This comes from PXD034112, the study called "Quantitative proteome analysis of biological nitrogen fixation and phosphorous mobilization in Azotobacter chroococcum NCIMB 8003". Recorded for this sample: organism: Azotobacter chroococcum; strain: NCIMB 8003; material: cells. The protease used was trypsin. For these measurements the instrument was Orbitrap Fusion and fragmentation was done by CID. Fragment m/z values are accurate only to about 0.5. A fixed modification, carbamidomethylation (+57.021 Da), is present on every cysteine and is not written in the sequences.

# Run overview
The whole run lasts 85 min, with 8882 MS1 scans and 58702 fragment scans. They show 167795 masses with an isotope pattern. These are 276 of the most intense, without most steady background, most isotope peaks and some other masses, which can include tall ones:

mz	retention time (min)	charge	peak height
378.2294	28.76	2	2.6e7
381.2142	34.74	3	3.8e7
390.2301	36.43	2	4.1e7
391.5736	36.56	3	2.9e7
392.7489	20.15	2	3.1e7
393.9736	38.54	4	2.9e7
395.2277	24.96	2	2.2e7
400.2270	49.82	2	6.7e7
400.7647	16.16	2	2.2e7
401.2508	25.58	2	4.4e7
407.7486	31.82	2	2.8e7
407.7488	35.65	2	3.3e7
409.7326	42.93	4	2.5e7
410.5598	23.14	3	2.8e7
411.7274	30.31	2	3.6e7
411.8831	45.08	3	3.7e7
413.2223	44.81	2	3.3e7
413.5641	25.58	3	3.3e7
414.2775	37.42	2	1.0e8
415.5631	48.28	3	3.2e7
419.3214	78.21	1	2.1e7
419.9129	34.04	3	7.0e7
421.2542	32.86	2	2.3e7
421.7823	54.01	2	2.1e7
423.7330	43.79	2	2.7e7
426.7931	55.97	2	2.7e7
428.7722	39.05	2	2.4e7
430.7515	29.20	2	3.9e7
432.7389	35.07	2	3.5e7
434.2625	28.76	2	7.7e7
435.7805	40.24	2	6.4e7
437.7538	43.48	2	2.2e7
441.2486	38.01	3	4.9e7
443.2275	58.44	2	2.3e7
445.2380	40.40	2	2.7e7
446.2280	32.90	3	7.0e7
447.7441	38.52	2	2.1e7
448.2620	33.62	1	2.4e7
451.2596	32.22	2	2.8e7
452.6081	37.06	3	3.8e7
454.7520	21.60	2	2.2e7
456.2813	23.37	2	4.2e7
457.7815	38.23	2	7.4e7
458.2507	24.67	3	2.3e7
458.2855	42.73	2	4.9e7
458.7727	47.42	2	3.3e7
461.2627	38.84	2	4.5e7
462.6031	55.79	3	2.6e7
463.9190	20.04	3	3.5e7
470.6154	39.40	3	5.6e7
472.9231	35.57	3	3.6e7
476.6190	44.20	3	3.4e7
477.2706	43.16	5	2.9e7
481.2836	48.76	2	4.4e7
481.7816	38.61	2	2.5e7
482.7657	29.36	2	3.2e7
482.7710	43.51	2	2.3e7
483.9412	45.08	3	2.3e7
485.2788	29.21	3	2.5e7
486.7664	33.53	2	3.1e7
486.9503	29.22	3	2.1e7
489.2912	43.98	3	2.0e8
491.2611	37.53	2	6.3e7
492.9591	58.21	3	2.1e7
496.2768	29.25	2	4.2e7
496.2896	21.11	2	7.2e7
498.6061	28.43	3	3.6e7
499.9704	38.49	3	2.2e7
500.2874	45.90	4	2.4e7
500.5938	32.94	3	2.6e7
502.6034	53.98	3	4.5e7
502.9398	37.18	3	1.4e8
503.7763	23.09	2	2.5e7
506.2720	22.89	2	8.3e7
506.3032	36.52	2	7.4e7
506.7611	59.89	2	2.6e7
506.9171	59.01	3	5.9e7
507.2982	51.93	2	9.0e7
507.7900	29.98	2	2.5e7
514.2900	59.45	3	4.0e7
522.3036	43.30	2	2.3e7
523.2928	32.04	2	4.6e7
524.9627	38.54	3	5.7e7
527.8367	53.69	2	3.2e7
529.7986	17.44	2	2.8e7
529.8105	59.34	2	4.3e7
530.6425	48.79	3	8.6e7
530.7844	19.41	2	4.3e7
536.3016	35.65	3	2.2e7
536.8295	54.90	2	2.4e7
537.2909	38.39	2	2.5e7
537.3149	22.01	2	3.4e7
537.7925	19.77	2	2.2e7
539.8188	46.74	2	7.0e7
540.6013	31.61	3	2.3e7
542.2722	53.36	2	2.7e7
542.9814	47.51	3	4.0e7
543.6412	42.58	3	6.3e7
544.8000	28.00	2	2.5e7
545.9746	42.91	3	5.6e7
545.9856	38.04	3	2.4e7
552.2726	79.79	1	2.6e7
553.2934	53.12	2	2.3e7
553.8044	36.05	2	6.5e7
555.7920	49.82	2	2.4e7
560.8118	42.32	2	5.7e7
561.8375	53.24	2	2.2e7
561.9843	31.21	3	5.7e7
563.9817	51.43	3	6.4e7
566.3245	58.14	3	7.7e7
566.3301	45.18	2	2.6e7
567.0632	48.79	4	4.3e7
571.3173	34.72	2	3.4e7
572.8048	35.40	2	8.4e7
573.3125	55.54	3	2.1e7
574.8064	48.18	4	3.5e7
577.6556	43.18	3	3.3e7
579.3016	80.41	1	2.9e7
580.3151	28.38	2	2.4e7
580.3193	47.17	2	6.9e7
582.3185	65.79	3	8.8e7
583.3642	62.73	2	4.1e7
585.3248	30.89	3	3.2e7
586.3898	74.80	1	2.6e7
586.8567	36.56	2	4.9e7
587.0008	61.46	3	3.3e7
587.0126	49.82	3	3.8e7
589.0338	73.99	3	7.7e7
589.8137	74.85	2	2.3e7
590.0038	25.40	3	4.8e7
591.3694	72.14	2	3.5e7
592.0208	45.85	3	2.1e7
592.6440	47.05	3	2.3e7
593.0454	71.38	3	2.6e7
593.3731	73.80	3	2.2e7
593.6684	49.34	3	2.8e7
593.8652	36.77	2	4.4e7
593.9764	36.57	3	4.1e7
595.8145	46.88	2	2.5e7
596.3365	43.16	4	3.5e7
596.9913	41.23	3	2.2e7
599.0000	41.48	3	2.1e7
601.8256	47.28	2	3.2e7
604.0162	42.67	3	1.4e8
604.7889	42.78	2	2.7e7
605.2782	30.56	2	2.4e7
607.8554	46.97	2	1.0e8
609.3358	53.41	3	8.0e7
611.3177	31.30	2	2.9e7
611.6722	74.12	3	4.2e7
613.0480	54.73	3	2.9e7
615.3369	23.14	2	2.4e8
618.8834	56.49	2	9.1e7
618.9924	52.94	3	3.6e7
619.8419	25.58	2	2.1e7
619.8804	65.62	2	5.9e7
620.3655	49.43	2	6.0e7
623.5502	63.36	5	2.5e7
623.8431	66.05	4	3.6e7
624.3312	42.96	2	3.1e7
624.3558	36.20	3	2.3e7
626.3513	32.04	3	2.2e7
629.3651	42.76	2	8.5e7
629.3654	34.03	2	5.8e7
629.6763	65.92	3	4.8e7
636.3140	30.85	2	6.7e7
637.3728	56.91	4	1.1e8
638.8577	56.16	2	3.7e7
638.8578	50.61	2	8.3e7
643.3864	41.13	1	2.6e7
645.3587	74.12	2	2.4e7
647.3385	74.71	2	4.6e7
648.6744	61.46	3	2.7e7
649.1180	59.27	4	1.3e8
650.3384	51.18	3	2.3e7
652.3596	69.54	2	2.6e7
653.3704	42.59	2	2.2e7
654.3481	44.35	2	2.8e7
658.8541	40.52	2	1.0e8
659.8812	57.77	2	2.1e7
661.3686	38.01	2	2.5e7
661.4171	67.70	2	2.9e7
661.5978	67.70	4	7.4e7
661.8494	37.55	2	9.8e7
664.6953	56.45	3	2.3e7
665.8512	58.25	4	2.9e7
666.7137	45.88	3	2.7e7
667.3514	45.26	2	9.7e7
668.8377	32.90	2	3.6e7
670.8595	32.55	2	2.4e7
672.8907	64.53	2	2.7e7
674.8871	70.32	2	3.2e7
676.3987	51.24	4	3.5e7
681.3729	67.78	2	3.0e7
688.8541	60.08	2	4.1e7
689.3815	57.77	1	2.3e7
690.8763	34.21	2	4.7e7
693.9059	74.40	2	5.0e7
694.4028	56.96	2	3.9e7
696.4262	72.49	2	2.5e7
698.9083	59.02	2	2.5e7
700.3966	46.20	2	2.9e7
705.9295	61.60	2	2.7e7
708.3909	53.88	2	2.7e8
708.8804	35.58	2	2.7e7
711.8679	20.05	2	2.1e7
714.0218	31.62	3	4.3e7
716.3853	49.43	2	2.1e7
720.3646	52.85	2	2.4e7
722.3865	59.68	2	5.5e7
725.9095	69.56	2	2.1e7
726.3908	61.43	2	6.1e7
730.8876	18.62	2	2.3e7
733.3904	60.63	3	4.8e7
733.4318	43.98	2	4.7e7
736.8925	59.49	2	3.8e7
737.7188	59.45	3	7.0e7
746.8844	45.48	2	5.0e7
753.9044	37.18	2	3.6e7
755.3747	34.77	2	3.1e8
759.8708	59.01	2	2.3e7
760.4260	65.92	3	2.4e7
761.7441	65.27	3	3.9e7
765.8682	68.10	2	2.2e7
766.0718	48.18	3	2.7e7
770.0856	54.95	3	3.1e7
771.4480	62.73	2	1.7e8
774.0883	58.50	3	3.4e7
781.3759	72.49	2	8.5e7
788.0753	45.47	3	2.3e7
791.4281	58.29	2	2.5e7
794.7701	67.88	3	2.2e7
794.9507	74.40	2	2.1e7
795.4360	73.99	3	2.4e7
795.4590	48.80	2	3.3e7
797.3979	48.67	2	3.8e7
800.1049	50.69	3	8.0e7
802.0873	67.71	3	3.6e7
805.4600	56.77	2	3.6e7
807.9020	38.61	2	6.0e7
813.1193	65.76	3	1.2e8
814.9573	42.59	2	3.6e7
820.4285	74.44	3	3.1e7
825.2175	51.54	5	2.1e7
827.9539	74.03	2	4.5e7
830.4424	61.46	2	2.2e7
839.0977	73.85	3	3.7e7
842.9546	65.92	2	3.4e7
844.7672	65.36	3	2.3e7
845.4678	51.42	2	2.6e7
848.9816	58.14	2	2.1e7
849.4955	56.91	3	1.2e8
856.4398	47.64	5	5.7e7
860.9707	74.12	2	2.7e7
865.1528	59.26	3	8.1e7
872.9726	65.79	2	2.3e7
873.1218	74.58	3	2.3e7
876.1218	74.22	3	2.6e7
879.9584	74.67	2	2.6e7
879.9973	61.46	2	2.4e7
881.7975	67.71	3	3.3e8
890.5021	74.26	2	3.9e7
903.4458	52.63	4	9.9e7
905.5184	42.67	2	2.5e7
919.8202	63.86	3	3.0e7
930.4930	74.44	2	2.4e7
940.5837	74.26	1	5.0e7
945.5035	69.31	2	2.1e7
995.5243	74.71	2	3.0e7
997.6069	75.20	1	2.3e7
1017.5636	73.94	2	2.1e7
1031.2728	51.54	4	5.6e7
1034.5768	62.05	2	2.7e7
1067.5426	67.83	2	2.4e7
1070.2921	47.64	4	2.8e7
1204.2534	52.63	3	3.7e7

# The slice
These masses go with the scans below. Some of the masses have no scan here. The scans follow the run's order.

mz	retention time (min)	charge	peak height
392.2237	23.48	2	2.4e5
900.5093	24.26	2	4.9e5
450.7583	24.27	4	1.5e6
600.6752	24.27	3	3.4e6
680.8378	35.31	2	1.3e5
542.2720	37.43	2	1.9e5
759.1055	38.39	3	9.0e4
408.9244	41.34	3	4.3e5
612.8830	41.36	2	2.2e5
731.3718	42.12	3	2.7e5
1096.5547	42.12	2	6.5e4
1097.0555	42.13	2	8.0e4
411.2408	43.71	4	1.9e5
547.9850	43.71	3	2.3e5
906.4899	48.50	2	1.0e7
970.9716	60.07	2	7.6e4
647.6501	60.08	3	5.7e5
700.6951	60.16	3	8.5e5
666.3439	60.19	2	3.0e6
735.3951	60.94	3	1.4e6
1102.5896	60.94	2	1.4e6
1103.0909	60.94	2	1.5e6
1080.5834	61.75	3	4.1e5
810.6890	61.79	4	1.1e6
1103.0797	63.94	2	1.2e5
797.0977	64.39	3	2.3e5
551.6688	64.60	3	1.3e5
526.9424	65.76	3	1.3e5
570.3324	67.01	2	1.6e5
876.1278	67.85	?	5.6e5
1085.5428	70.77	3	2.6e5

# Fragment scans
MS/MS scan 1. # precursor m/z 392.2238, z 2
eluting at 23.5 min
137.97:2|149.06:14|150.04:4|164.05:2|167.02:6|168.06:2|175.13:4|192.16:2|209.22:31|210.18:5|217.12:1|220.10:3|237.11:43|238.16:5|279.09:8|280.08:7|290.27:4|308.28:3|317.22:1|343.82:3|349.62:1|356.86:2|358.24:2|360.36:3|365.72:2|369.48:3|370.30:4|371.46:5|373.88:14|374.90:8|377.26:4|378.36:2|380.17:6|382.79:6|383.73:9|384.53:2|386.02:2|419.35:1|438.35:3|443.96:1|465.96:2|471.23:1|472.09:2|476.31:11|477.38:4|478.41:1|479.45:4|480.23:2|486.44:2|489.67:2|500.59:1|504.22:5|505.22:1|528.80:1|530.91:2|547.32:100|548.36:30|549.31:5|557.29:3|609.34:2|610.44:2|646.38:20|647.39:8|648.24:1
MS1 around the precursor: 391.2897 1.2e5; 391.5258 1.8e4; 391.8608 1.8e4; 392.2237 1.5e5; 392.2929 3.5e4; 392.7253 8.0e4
Best hit: HVAGLMR
Estimated probability: 0.90
Peak annotations: 547.32 y5 | 237.11 b2 | 209.22 a2 | 548.36 y5 13C | 646.38 y6 | 476.31 y4 | 647.39 y6 13C | 290.27 b3-H2O | 477.38 y4 13C | 175.13 y1 | 308.28 b3

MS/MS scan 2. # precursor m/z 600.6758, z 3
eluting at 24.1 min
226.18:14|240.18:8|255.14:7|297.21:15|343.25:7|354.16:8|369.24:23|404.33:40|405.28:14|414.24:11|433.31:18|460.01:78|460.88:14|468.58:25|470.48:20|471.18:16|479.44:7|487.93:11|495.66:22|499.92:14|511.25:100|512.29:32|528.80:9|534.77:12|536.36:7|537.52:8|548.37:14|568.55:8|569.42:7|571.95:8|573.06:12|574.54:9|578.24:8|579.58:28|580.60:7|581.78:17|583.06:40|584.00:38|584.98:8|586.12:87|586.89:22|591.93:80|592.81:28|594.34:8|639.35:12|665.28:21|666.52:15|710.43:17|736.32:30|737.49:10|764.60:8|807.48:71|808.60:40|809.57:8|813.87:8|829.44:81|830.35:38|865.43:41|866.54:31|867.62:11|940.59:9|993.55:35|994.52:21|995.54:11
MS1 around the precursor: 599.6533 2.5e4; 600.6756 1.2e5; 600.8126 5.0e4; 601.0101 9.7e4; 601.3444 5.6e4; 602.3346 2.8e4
Best hit: TPRPAAAAEQPAKPAAPR
Estimated probability: 0.99
Peak annotations: 511.25 y5 | 807.48 y8 | 865.43 b9 | 404.33 y8++ | 808.60 y8 13C | 993.55 b10 | 512.29 y5 13C | 736.32 b8 | 468.58 y9++ | 994.52 b10 13C | 665.28 b7 | 433.31 b9++ | 581.78 b12++ | 710.43 y7 | 639.35 y6 | 414.24 y4 | 737.49 b8 13C | 813.87 b17++ | 568.55 y11++ | 594.34 b6 | 343.25 y3 | 255.14 y2-NH3

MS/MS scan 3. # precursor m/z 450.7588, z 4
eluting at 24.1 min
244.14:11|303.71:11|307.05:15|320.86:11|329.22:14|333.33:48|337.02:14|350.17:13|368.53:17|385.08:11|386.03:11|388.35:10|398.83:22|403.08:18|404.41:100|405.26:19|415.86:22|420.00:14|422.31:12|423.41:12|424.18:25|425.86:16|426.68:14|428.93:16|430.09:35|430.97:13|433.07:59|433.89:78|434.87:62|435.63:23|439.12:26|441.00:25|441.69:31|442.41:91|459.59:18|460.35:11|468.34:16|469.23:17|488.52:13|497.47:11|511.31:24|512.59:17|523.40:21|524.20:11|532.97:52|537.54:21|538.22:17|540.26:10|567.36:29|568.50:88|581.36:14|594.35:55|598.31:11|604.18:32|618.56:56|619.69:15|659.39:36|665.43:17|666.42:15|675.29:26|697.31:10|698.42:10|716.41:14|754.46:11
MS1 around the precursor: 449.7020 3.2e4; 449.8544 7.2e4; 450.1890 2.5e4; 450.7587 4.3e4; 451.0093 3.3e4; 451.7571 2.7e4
Same neutral mass as scan 2, in a different charge state and at about the same time. The peaks in common include that scan's b6, b7, b9++, b12++, y5, y8++, y9++ and y11++.
Best hit: TPRPAAAAEQPAKPAAPR
Estimated probability: 0.99
Peak annotations: 404.41 y8++ | 568.50 y11++ | 433.07 b9++ | 594.35 b6 | 532.97 y10++ | 333.33 b7++ | 604.18 y12++ | 511.31 y5 | 523.40 b5 | 665.43 b7 | 468.34 y9++ | 581.36 b12++ | 497.47 b10++

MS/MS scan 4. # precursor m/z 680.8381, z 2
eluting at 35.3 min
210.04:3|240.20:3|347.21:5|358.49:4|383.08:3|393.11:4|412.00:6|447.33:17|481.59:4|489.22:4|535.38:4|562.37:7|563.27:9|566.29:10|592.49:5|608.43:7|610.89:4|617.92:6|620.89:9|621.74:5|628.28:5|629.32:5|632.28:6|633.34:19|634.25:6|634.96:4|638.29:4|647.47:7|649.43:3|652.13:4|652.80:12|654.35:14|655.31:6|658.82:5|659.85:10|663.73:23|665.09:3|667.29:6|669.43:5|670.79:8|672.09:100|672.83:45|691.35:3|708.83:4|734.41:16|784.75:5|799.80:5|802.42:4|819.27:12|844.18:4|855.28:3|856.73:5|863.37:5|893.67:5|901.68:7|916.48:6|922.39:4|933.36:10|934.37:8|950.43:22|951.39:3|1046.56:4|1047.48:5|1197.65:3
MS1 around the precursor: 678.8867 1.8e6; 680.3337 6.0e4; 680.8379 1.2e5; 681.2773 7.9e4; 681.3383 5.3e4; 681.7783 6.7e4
Best hit: QWLNEQSQAEK
Estimated probability: 0.60
Also possible: other (0.40)
Peak annotations: 672.09 parent-H2O++ | 654.35 b5-NH3 | 819.27 y7 | 933.36 y8 | 934.37 y8 13C | 562.37 y5 | 655.31 b5-NH3 13C | 347.21 y3 | 1046.56 y9

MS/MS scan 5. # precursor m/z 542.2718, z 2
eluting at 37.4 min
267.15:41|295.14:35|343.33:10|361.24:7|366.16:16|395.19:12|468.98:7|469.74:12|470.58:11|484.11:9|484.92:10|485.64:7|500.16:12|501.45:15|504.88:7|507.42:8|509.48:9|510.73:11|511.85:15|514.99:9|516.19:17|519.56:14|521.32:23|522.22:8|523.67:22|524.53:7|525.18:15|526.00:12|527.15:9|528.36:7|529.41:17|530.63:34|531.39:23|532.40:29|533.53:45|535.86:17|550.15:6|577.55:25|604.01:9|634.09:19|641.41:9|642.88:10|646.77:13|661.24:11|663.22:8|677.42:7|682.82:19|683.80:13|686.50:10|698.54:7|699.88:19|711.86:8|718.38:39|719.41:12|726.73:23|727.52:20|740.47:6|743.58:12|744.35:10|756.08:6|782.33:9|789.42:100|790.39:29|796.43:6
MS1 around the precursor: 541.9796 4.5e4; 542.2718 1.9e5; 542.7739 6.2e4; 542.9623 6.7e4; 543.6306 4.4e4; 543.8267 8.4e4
Best hit: FFAGGDQSVR
Estimated probability: 0.99
Peak annotations: 789.42 y8 | 533.53 parent-H2O++ | 267.15 a2 | 718.38 y7 | 295.14 b2 | 790.39 y8 13C | 366.16 b3 | 719.41 y7 13C | 395.19 a4 or y8++ | 661.24 y6 | 361.24 y3 | 468.98 y9++

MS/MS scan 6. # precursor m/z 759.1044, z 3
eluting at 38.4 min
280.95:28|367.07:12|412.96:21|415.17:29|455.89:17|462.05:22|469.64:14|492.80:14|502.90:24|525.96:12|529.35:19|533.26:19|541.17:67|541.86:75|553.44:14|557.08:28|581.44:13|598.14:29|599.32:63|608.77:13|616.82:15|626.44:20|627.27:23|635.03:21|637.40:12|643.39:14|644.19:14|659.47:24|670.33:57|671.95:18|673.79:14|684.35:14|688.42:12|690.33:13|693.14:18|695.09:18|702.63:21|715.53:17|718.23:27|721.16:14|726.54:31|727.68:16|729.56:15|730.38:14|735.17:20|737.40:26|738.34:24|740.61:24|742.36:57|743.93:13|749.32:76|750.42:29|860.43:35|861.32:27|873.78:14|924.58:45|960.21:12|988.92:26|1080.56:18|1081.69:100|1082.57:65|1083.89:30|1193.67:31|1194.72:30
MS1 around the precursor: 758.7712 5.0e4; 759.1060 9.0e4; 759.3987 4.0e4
Best hit: VAQGAKPGEGGQLPGGKVNGLIAR picked at isotope +1
Estimated probability: 0.99
Peak annotations: 1081.69 y11 | 541.86 y17+++ | 541.17 b12++ | 1082.57 y11 13C | 742.36 y7 | 924.58 y19++ | 860.43 y18++ | 1193.67 b13 | 598.14 y12++ | 988.92 y21++ | 626.44 y6-NH3 | 529.35 y5 | 1080.56 b12 | 873.78 b19++ | 643.39 y6 | 690.33 y14++ | 960.21 y20++

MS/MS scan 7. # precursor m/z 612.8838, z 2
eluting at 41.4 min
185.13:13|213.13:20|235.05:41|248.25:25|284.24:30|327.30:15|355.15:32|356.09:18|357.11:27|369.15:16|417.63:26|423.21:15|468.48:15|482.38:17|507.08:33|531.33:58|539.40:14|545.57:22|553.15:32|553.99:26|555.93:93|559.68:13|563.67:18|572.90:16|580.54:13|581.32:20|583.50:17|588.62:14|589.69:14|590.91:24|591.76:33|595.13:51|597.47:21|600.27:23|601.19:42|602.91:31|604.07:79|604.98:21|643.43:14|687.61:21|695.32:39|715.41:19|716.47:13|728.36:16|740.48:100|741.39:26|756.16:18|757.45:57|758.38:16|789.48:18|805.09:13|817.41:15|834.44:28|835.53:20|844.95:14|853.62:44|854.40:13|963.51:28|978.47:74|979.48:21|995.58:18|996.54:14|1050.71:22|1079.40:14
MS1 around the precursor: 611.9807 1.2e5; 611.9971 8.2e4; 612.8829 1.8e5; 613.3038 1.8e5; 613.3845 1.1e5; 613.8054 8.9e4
Best hit: VLAALPERISR
Estimated probability: 0.99
Peak annotations: 604.07 parent-H2O++ | 531.33 y4 | 757.45 y6 | 507.08 y9++ | 355.15 b4 | 284.24 b3 | 963.51 b9 | 1050.71 b10 | 213.13 b2 | 995.58 y9-NH3 | 758.38 y6 13C | 327.30 a4 | 996.54 y9-NH3 13C | 185.13 a2

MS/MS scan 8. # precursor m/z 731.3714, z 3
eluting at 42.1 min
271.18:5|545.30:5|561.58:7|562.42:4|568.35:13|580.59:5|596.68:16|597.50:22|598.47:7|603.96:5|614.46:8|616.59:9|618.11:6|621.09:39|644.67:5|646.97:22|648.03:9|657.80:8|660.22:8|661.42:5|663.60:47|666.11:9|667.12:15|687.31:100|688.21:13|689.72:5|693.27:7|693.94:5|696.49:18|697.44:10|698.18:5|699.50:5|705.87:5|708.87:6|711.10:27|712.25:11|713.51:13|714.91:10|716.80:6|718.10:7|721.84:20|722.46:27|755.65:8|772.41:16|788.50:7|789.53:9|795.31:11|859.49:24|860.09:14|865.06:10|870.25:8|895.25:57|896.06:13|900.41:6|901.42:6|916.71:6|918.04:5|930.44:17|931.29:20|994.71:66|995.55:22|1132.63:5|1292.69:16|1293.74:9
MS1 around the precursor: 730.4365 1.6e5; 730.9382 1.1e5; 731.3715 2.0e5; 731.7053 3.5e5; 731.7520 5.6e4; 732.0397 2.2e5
Best hit: VTDKAVSYEEAVKPAEAAQAD
Estimated probability: 0.99
Peak annotations: 687.31 b20+++ | 994.71 b19++ | 895.25 b17++ | 663.60 b19+++ | 621.09 b18+++ | 711.10 b13++ | 859.49 b16++ | 646.97 b12++ | 597.50 b11++ | 772.41 y8 | 1292.69 b12 | 795.31 b15++ | 1293.74 b12 13C | 614.46 b6 | 900.41 y9

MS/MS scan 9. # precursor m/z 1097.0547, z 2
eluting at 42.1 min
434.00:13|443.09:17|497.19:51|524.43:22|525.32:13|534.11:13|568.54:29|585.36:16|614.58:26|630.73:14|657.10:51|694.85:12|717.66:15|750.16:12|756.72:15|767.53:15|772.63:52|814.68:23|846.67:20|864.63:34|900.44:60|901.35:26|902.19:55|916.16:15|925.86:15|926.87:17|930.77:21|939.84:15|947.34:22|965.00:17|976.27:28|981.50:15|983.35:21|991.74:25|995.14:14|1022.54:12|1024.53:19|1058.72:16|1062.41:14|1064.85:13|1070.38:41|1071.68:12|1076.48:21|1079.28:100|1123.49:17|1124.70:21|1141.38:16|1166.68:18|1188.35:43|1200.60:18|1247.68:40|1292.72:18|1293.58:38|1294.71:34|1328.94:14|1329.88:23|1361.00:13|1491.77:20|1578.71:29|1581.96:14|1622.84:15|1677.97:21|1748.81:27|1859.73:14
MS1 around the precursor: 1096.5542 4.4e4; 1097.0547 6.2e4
Best hit: VTDKAVSYEEAVKPAEAAQAD picked at isotope +1
Estimated probability: 0.85
Also possible: other (0.15)
Peak annotations: 900.44 y9 | 772.63 y8 | 497.19 b5-H2O | 1070.38 y11 | 864.63 b8 | 1578.71 y15 | 1748.81 y17 | 614.58 b6 | 901.35 y9 13C | 1677.97 y16 | 846.67 b8-H2O | 1491.77 y14 | 1292.72 b12 | 981.50 y10-H2O | 1328.94 y13

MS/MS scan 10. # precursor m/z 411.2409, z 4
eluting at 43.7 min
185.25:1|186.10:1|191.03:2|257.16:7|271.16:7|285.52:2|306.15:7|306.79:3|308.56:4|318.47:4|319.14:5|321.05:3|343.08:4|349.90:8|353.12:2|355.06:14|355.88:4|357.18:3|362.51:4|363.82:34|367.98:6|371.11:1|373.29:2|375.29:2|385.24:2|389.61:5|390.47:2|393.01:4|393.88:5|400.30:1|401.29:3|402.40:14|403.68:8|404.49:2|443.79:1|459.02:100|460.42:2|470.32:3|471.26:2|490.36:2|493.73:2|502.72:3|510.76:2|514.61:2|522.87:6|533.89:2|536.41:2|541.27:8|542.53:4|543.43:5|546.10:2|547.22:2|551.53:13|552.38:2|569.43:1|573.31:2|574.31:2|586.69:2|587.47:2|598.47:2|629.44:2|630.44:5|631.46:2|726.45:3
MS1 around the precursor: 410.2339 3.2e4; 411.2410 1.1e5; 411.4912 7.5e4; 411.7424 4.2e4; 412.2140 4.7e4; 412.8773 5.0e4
Best hit: ARELAGQPDLLFRR
Estimated probability: 0.99
Peak annotations: 459.02 y7++ | 363.82 b7++ | 355.06 b7-H2O++ or b7-NH3++ | 551.53 y9++ | 541.27 b5 | 522.87 y8++ | 470.32 b4 | 357.18 b3 | 726.45 b7 | 598.47 b6

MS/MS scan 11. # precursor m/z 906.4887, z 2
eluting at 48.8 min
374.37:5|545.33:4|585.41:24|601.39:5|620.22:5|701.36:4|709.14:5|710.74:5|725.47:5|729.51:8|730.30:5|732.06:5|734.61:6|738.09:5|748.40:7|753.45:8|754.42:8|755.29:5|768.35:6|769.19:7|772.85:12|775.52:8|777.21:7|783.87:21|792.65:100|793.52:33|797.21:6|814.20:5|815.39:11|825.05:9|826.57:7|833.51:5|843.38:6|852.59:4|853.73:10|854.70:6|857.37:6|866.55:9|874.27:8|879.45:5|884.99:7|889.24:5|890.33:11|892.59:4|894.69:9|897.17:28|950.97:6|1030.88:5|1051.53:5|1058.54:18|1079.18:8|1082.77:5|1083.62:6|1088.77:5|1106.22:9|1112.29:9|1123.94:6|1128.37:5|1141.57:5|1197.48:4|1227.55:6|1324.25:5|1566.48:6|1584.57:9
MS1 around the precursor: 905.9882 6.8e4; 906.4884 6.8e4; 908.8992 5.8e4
Best hit: VQPYLQNNTPAPAIER picked at isotope +1
Estimated probability: 0.80
Also possible: other (0.20)
Peak annotations: 792.65 y14++ | 897.17 parent-H2O++ | 585.41 y5 | 1058.54 b9 | 815.39 a7 | 753.45 y7 | 729.51 b6 | 826.57 b7-NH3 | 843.38 b7 | 1082.77 y10 | 601.39 b5 | 701.36 a6

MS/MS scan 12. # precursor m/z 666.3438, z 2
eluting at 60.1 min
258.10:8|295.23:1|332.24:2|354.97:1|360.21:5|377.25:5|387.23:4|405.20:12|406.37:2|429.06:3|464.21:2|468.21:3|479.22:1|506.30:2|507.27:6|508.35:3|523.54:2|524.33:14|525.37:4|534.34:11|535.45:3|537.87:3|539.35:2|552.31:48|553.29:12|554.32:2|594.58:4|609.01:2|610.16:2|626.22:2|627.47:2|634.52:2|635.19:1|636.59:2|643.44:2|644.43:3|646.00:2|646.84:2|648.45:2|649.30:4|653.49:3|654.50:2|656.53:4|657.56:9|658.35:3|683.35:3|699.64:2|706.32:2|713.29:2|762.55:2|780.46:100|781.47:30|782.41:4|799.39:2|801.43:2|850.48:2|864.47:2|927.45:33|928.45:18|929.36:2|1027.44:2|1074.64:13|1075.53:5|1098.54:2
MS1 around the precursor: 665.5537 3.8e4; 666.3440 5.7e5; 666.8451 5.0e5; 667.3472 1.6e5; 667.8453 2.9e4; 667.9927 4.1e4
Best hit: SGLFFPGSAYASK
Estimated probability: 0.99
Peak annotations: 780.46 y8 | 552.31 b5 | 927.45 y9 | 781.47 y8 13C | 928.45 y9 13C | 524.33 a5 | 1074.64 y10 | 405.20 b4 | 553.29 b5 13C | 534.34 b5-H2O | 657.56 parent-H2O++ | 258.10 b3 | 377.25 a4 | 1075.53 y10 13C | 387.23 b4-H2O | 649.30 b6 | 535.45 b5-H2O 13C | 537.87 y10++ | 468.21 y4 | 683.35 y7 | 464.21 y9++ | 406.37 b4 13C | 1027.44 b10 | 1098.54 b11 | 706.32 b7 | 864.47 b9

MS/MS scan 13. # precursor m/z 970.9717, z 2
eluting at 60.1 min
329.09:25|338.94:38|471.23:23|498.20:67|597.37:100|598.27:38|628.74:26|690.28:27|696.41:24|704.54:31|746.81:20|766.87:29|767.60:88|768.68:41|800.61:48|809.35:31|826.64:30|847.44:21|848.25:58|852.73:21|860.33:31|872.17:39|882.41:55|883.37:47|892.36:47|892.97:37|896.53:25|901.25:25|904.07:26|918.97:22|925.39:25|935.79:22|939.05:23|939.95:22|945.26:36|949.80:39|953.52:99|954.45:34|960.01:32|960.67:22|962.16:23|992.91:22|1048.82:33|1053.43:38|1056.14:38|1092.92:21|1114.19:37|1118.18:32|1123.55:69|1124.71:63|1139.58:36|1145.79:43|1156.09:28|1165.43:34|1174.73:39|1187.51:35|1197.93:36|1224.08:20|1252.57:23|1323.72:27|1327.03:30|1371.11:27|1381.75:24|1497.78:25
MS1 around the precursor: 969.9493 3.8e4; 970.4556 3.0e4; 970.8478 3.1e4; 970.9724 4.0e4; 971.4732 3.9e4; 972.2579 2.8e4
Best hit: GTSEEDAQAVADAVVWHR
Estimated probability: 0.99
Peak annotations: 597.37 y4 | 953.52 y8 | 767.60 y6 | 1123.55 y10 | 498.20 y3 | 882.41 y7 | 768.68 y6 13C | 598.27 y4 13C | 954.45 y8 13C | 690.28 b7 | 696.41 y5 | 962.16 parent-H2O++

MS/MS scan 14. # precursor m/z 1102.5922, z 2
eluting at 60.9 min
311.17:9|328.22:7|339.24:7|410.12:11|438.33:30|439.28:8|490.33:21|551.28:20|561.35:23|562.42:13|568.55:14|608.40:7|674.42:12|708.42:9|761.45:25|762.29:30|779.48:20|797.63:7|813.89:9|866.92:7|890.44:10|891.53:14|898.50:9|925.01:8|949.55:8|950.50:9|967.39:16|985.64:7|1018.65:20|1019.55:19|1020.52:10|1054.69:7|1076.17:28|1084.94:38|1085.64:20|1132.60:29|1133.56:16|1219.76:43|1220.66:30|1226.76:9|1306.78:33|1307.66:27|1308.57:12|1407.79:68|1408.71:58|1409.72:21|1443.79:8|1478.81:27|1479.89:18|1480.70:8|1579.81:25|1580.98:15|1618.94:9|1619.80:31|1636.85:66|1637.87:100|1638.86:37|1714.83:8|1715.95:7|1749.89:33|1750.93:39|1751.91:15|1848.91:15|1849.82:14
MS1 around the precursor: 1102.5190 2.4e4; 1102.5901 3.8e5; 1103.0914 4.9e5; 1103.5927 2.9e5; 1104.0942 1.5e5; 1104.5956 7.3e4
Best hit: QGAVVIGTATSSNGAESIAETLK
Estimated probability: 0.99
Peak annotations: 1407.79 y14 | 1636.85 y17 | 1408.71 y14 13C | 1219.76 y12 | 1750.93 y18 13C | 1306.78 y13 | 1749.89 y18 | 1619.80 y17-NH3 | 438.33 b5-NH3 | 1220.66 y12 13C | 1132.60 y11 | 1478.81 y15 | 1307.66 y13 13C | 761.45 y7 | 1579.81 y16 | 561.35 y5 | 490.33 y4 | 1018.65 y10 | 779.48 b9-H2O | 551.28 b6-NH3 | 1479.89 y15 13C | 1133.56 y11 13C | 1580.98 y16 13C | 1848.91 y19 | 568.55 b6 | 1849.82 y19 13C | 674.42 y6 | 890.44 y8 | 708.42 b8-H2O | 898.50 b10 | 1714.83 b19 | 1443.79 b16 | 925.01 y19++ | 439.28 b5-NH3 13C | 608.40 b7-NH3 | 1054.69 b12-H2O | 797.63 b9 | 1715.95 b19 13C | 985.64 b11 | 328.22 a4 | 339.24 b4-NH3

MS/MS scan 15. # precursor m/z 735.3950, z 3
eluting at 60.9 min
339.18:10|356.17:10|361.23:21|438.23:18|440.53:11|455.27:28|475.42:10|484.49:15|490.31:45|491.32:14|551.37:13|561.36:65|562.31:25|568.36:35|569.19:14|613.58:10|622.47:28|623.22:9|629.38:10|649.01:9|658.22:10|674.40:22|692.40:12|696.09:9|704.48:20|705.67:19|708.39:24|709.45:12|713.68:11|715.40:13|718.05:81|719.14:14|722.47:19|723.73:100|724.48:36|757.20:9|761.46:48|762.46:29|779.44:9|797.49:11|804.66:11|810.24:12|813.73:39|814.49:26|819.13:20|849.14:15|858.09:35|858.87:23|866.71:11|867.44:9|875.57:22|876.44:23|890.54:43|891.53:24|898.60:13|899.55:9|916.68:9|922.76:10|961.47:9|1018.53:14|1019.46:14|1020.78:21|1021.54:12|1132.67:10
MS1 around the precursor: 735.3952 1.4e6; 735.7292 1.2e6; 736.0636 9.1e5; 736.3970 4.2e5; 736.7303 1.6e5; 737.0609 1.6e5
The same neutral mass as scan 14, at another charge and at about the same time. Recurring here: scan 14's b10, y4, y5, y6, y7, y8, y10 and y11.
Best hit: QGAVVIGTATSSNGAESIAETLK
Estimated probability: 0.99
Peak annotations: 561.36 y5 | 761.46 y7 | 490.31 y4 | 890.54 y8 | 813.73 b18-H2O++ | 858.09 b19++ | 568.36 b6 | 762.46 y7 13C | 455.27 b5 | 622.47 b14++ | 562.31 y5 13C | 708.39 b8-H2O | 891.53 y8 13C | 674.40 y6 | 875.57 y18++ | 361.23 y3 | 819.13 y17++ | 704.48 y14++ | 722.47 b16++ | 438.23 b5-NH3 | 849.14 b19-H2O++ | 491.32 y4 13C | 569.19 b6 13C | 1018.53 y10 | 551.37 b6-NH3 | 898.60 b10 | 797.49 b9 | 339.18 b4-NH3 | 1132.67 y11 | 922.76 b20++ | 356.17 b4 | 779.44 b9-H2O | 899.55 b10 13C | 961.47 y9

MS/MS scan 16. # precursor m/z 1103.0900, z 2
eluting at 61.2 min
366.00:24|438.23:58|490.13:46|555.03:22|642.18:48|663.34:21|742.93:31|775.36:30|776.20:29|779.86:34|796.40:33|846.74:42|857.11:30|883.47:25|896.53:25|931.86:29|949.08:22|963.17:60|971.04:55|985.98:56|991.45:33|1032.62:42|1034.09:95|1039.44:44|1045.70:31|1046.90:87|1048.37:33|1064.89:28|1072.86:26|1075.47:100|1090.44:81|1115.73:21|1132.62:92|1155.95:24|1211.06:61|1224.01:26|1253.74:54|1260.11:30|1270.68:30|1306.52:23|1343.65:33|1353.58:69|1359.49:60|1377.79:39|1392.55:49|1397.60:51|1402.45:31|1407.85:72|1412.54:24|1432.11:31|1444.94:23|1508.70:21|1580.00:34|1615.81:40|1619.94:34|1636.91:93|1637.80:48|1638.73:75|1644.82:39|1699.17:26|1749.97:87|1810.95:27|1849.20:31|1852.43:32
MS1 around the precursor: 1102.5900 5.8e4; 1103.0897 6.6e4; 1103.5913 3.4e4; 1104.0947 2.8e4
Best hit: QGAVVIGTATSSNGAESIAETLK picked at isotope +1
Estimated probability: 0.90
Peak annotations: 1636.91 y17 | 1132.62 y11 | 1749.97 y18 | 1407.85 y14 | 438.23 b5-NH3 | 1637.80 y17 13C | 490.13 y4 | 1580.00 y16 | 1849.20 y19 | 1072.86 b12 | 1306.52 y13 | 1115.73 y11-NH3

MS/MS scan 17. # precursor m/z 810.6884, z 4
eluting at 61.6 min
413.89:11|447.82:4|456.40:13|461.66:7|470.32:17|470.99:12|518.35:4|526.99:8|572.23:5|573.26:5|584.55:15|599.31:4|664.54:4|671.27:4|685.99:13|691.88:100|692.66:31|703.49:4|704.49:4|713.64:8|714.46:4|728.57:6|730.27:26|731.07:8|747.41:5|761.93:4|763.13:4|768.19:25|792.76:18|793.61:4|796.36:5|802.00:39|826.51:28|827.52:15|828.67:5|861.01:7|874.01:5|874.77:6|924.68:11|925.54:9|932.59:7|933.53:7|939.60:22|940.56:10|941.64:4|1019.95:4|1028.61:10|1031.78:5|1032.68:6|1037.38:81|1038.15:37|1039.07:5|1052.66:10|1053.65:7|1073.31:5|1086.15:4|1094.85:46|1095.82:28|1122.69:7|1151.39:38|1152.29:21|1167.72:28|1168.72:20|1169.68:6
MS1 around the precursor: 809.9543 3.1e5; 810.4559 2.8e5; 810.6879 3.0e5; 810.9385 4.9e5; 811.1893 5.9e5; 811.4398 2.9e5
Best hit: TLRDINLILDPQTYQQAAQASQRPQQSR
Estimated probability: 0.90
Peak annotations: 691.88 y18+++ | 1037.38 y18++ | 1094.85 y19++ | 1151.39 y20++ | 826.51 b7 | 1167.72 b10 | 730.27 y19+++ | 939.60 b8 | 1168.72 b10 13C | 792.76 y14++ | 470.32 b8++ | 827.52 b7 13C | 584.55 b10++ | 413.89 b7++ | 924.68 y16++ | 940.56 b8 13C | 1052.66 b9 | 1053.65 b9 13C | 874.01 y15++ | 599.31 b5 | 518.35 y4

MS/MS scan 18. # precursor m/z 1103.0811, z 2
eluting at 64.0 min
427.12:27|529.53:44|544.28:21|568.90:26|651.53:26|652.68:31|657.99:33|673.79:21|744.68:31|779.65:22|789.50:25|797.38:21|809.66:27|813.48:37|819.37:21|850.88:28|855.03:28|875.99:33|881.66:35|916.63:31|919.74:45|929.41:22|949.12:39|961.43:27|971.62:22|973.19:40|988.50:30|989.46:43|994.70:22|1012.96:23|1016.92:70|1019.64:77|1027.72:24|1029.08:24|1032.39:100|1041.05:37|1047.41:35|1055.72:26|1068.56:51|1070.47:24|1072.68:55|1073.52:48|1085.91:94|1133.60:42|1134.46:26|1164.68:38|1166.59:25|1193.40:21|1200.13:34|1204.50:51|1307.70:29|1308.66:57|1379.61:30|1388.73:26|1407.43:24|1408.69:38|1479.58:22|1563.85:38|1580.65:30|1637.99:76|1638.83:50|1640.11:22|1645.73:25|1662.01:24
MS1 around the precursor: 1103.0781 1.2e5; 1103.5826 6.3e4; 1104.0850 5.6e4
Compared with scan 15, this peptide measures about 0.98 Da heavier. Recurring here: scan 15's b9, y9, y17++ and y18++.
Best hit: QGAVVIGTATSSN[Deamidated]GAESIAETLK
Estimated probability: 0.55
Also possible: other (0.45)
Peak annotations: 1637.99 y17 | 1072.68 b12 | 1638.83 y17 13C | 1133.60 y11 | 1408.69 y14 | 875.99 y18++ | 1580.65 y16 | 1307.70 y13 | 961.43 y9 | 1055.72 b12-NH3 | 1134.46 y11 13C | 1479.58 y15 | 779.65 b9-H2O | 797.38 b9 | 819.37 y17++ | 544.28 y5-NH3

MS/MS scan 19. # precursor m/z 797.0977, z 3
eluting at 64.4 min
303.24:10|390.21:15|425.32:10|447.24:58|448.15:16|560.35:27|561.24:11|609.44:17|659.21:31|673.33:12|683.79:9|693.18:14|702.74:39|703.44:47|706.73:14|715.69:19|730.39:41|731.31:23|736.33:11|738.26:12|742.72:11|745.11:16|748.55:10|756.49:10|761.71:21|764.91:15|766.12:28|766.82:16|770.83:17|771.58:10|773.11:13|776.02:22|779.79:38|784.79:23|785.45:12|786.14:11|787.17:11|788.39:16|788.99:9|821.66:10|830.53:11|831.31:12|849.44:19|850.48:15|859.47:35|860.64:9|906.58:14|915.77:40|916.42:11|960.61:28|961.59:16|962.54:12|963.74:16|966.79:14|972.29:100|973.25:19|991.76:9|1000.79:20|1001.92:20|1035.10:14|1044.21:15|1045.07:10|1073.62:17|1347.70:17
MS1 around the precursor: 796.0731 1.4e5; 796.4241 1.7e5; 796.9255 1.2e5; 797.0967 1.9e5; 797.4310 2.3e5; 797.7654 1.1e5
Best hit: AGEHLVEIGPGQGALTEGLLGSGAR
Estimated probability: 0.99
Peak annotations: 972.29 b20++ | 447.24 y5 | 730.39 y8 | 915.77 b19++ | 859.47 y9 | 659.21 b14++ | 960.61 y10 | 766.12 b16++ | 560.35 y6 | 731.31 y8 13C | 1000.79 b21++ | 849.44 b8 | 715.69 b15++ | 1073.62 y11 | 770.83 y17++ | 448.15 y5 13C | 961.59 y10 13C | 390.21 y4 | 1044.21 b22++ | 906.58 b19-H2O++ or b9 | 1035.10 b22-H2O++ | 673.33 y7 | 736.33 b7 | 561.24 y6 13C | 830.53 b17++ | 742.72 y16++ | 425.32 b8++ | 303.24 y3 | 860.64 y9 13C | 991.76 b21-H2O++

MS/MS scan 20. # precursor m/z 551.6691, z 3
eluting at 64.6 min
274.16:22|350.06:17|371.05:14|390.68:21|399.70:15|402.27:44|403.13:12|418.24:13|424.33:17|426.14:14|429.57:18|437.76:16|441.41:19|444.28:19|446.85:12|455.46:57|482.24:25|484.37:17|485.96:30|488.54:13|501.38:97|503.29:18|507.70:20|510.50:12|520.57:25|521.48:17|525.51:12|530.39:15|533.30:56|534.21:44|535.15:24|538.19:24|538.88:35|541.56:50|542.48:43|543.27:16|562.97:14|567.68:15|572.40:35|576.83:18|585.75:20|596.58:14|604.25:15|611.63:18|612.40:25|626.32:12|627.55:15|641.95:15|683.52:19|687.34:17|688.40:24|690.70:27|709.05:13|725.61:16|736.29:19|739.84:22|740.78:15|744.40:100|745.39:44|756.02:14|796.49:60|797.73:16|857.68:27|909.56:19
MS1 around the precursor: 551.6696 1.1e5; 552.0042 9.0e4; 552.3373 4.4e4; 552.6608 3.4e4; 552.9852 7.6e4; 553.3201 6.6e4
Best hit: LKELQALLGDAVQVR
Estimated probability: 0.99
Peak annotations: 744.40 y7 | 501.38 y4 | 796.49 b7 | 455.46 b8++ | 541.56 b10++ | 402.27 y3 | 745.39 y7 13C | 572.40 y5 | 485.96 y9++ | 690.70 b13++ | 612.40 b5 | 274.16 y2 | 683.52 b6 | 909.56 b8 | 429.57 y8++ | 484.37 b4 | 687.34 y6 | 641.95 y12++ | 626.32 b12++ | 403.13 y3 13C

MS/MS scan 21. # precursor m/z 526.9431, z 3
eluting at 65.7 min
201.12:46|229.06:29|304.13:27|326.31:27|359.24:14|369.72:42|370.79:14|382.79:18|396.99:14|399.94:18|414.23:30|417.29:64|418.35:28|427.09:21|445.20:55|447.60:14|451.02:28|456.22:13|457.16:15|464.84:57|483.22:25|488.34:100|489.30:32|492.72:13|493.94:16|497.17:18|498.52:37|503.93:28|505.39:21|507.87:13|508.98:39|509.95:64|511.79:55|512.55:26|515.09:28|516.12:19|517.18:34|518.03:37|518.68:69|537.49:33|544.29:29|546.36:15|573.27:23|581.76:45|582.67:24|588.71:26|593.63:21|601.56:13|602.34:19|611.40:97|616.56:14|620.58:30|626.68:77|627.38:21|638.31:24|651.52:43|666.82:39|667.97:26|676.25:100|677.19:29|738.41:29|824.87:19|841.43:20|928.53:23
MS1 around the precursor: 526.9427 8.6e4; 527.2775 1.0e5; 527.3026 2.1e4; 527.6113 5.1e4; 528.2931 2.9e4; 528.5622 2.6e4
Best hit: DLFGHSALSYALER
Estimated probability: 0.95
Peak annotations: 676.25 y12++ | 488.34 y4 | 417.29 y3 | 464.84 b9++ | 201.12 a2 | 581.76 b11++ | 651.52 y5 | 489.30 y4 13C | 229.06 b2 | 738.41 y6 | 326.31 y5++ | 304.13 y2 | 638.31 b12++ | 928.53 b9 | 505.39 y9++ | 841.43 b8 | 602.34 y11++ | 546.36 b10++

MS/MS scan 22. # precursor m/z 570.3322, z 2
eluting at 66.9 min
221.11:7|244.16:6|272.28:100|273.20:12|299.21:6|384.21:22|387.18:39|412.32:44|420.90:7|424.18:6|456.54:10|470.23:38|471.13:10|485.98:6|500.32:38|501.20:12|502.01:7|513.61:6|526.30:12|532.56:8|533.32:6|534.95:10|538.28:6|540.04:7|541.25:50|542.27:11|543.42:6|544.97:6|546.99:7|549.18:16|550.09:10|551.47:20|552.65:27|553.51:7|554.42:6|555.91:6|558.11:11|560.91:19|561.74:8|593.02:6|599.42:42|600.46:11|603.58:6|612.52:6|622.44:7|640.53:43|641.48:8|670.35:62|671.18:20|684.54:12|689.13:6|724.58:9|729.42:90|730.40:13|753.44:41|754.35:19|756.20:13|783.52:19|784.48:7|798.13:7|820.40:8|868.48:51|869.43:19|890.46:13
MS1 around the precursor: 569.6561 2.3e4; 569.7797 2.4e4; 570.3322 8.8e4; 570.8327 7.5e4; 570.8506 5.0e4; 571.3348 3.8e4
Best hit: AGDLLAVIDPR
Estimated probability: 0.99
Peak annotations: 272.28 y2 | 670.35 y6 | 868.48 b9 | 541.25 b6 | 599.42 y5 | 753.44 b8 | 387.18 y3 | 470.23 b5 | 500.32 y4 | 671.18 y6 13C | 869.43 b9 13C | 754.35 b8 13C | 783.52 y7 | 501.20 y4 13C | 600.46 y5 13C | 542.27 b6 13C | 534.95 y10++ | 471.13 b5 13C | 784.48 y7 13C | 622.44 b7-H2O | 244.16 b3

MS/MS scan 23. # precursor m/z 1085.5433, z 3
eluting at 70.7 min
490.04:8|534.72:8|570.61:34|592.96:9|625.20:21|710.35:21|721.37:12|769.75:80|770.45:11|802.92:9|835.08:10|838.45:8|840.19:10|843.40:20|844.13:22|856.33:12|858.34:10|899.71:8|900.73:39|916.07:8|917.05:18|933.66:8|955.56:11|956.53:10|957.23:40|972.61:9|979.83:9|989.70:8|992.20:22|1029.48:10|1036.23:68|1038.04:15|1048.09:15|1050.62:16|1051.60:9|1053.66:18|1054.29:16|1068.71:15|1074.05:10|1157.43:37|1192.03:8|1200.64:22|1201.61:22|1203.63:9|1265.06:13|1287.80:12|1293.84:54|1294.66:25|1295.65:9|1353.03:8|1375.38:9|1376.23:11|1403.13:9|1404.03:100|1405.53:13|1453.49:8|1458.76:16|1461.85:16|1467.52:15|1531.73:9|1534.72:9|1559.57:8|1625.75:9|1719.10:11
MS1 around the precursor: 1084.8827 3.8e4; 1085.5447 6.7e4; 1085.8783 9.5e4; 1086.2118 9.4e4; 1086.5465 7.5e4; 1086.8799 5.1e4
Best hit: YGNDGYGESEISAINFPATEAPVLNSGLRGR
Estimated probability: 0.90
Peak annotations: 769.75 y15++ | 1157.43 a11 | 570.61 y11++ | 1200.64 y23++ | 992.20 y19++ | 843.40 y16++ or y24+++ | 917.05 y26+++ | 1050.62 y10-H2O | 1054.29 b10-H2O | 1068.71 y10 | 1265.06 y24++ | 856.33 b8 | 1403.13 y27++ | 1051.60 y10-H2O 13C | 1531.73 b30-H2O++ | 1192.03 b23++ | 534.72 y10++

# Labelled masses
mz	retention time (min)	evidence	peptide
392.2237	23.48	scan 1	HVAGLMR
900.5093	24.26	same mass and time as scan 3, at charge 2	TPRPAAAAEQPAKPAAPR
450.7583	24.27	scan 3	TPRPAAAAEQPAKPAAPR
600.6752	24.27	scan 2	TPRPAAAAEQPAKPAAPR
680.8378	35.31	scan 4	QWLNEQSQAEK (uncertain)
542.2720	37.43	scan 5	FFAGGDQSVR
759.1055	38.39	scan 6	VAQGAKPGEGGQLPGGKVNGLIAR picked at isotope +1
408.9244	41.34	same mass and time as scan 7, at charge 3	VLAALPERISR
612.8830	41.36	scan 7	VLAALPERISR
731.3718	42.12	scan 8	VTDKAVSYEEAVKPAEAAQAD
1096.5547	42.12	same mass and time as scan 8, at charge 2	VTDKAVSYEEAVKPAEAAQAD
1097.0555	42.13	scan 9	VTDKAVSYEEAVKPAEAAQAD picked at isotope +1
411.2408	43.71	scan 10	ARELAGQPDLLFRR
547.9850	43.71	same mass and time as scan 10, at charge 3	ARELAGQPDLLFRR
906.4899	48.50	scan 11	VQPYLQNNTPAPAIER picked at isotope +1 (uncertain)
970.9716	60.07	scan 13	GTSEEDAQAVADAVVWHR
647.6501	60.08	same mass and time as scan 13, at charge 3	GTSEEDAQAVADAVVWHR
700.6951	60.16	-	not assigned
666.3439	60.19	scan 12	SGLFFPGSAYASK
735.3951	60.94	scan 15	QGAVVIGTATSSNGAESIAETLK
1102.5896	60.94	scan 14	QGAVVIGTATSSNGAESIAETLK
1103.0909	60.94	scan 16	QGAVVIGTATSSNGAESIAETLK picked at isotope +1
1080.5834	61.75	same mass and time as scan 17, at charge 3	TLRDINLILDPQTYQQAAQASQRPQQSR
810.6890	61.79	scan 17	TLRDINLILDPQTYQQAAQASQRPQQSR
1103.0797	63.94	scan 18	QGAVVIGTATSSN[Deamidated]GAESIAETLK (uncertain)
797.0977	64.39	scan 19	AGEHLVEIGPGQGALTEGLLGSGAR
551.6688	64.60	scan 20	LKELQALLGDAVQVR
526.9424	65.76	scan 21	DLFGHSALSYALER
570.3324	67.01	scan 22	AGDLLAVIDPR
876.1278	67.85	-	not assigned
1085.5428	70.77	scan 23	YGNDGYGESEISAINFPATEAPVLNSGLRGR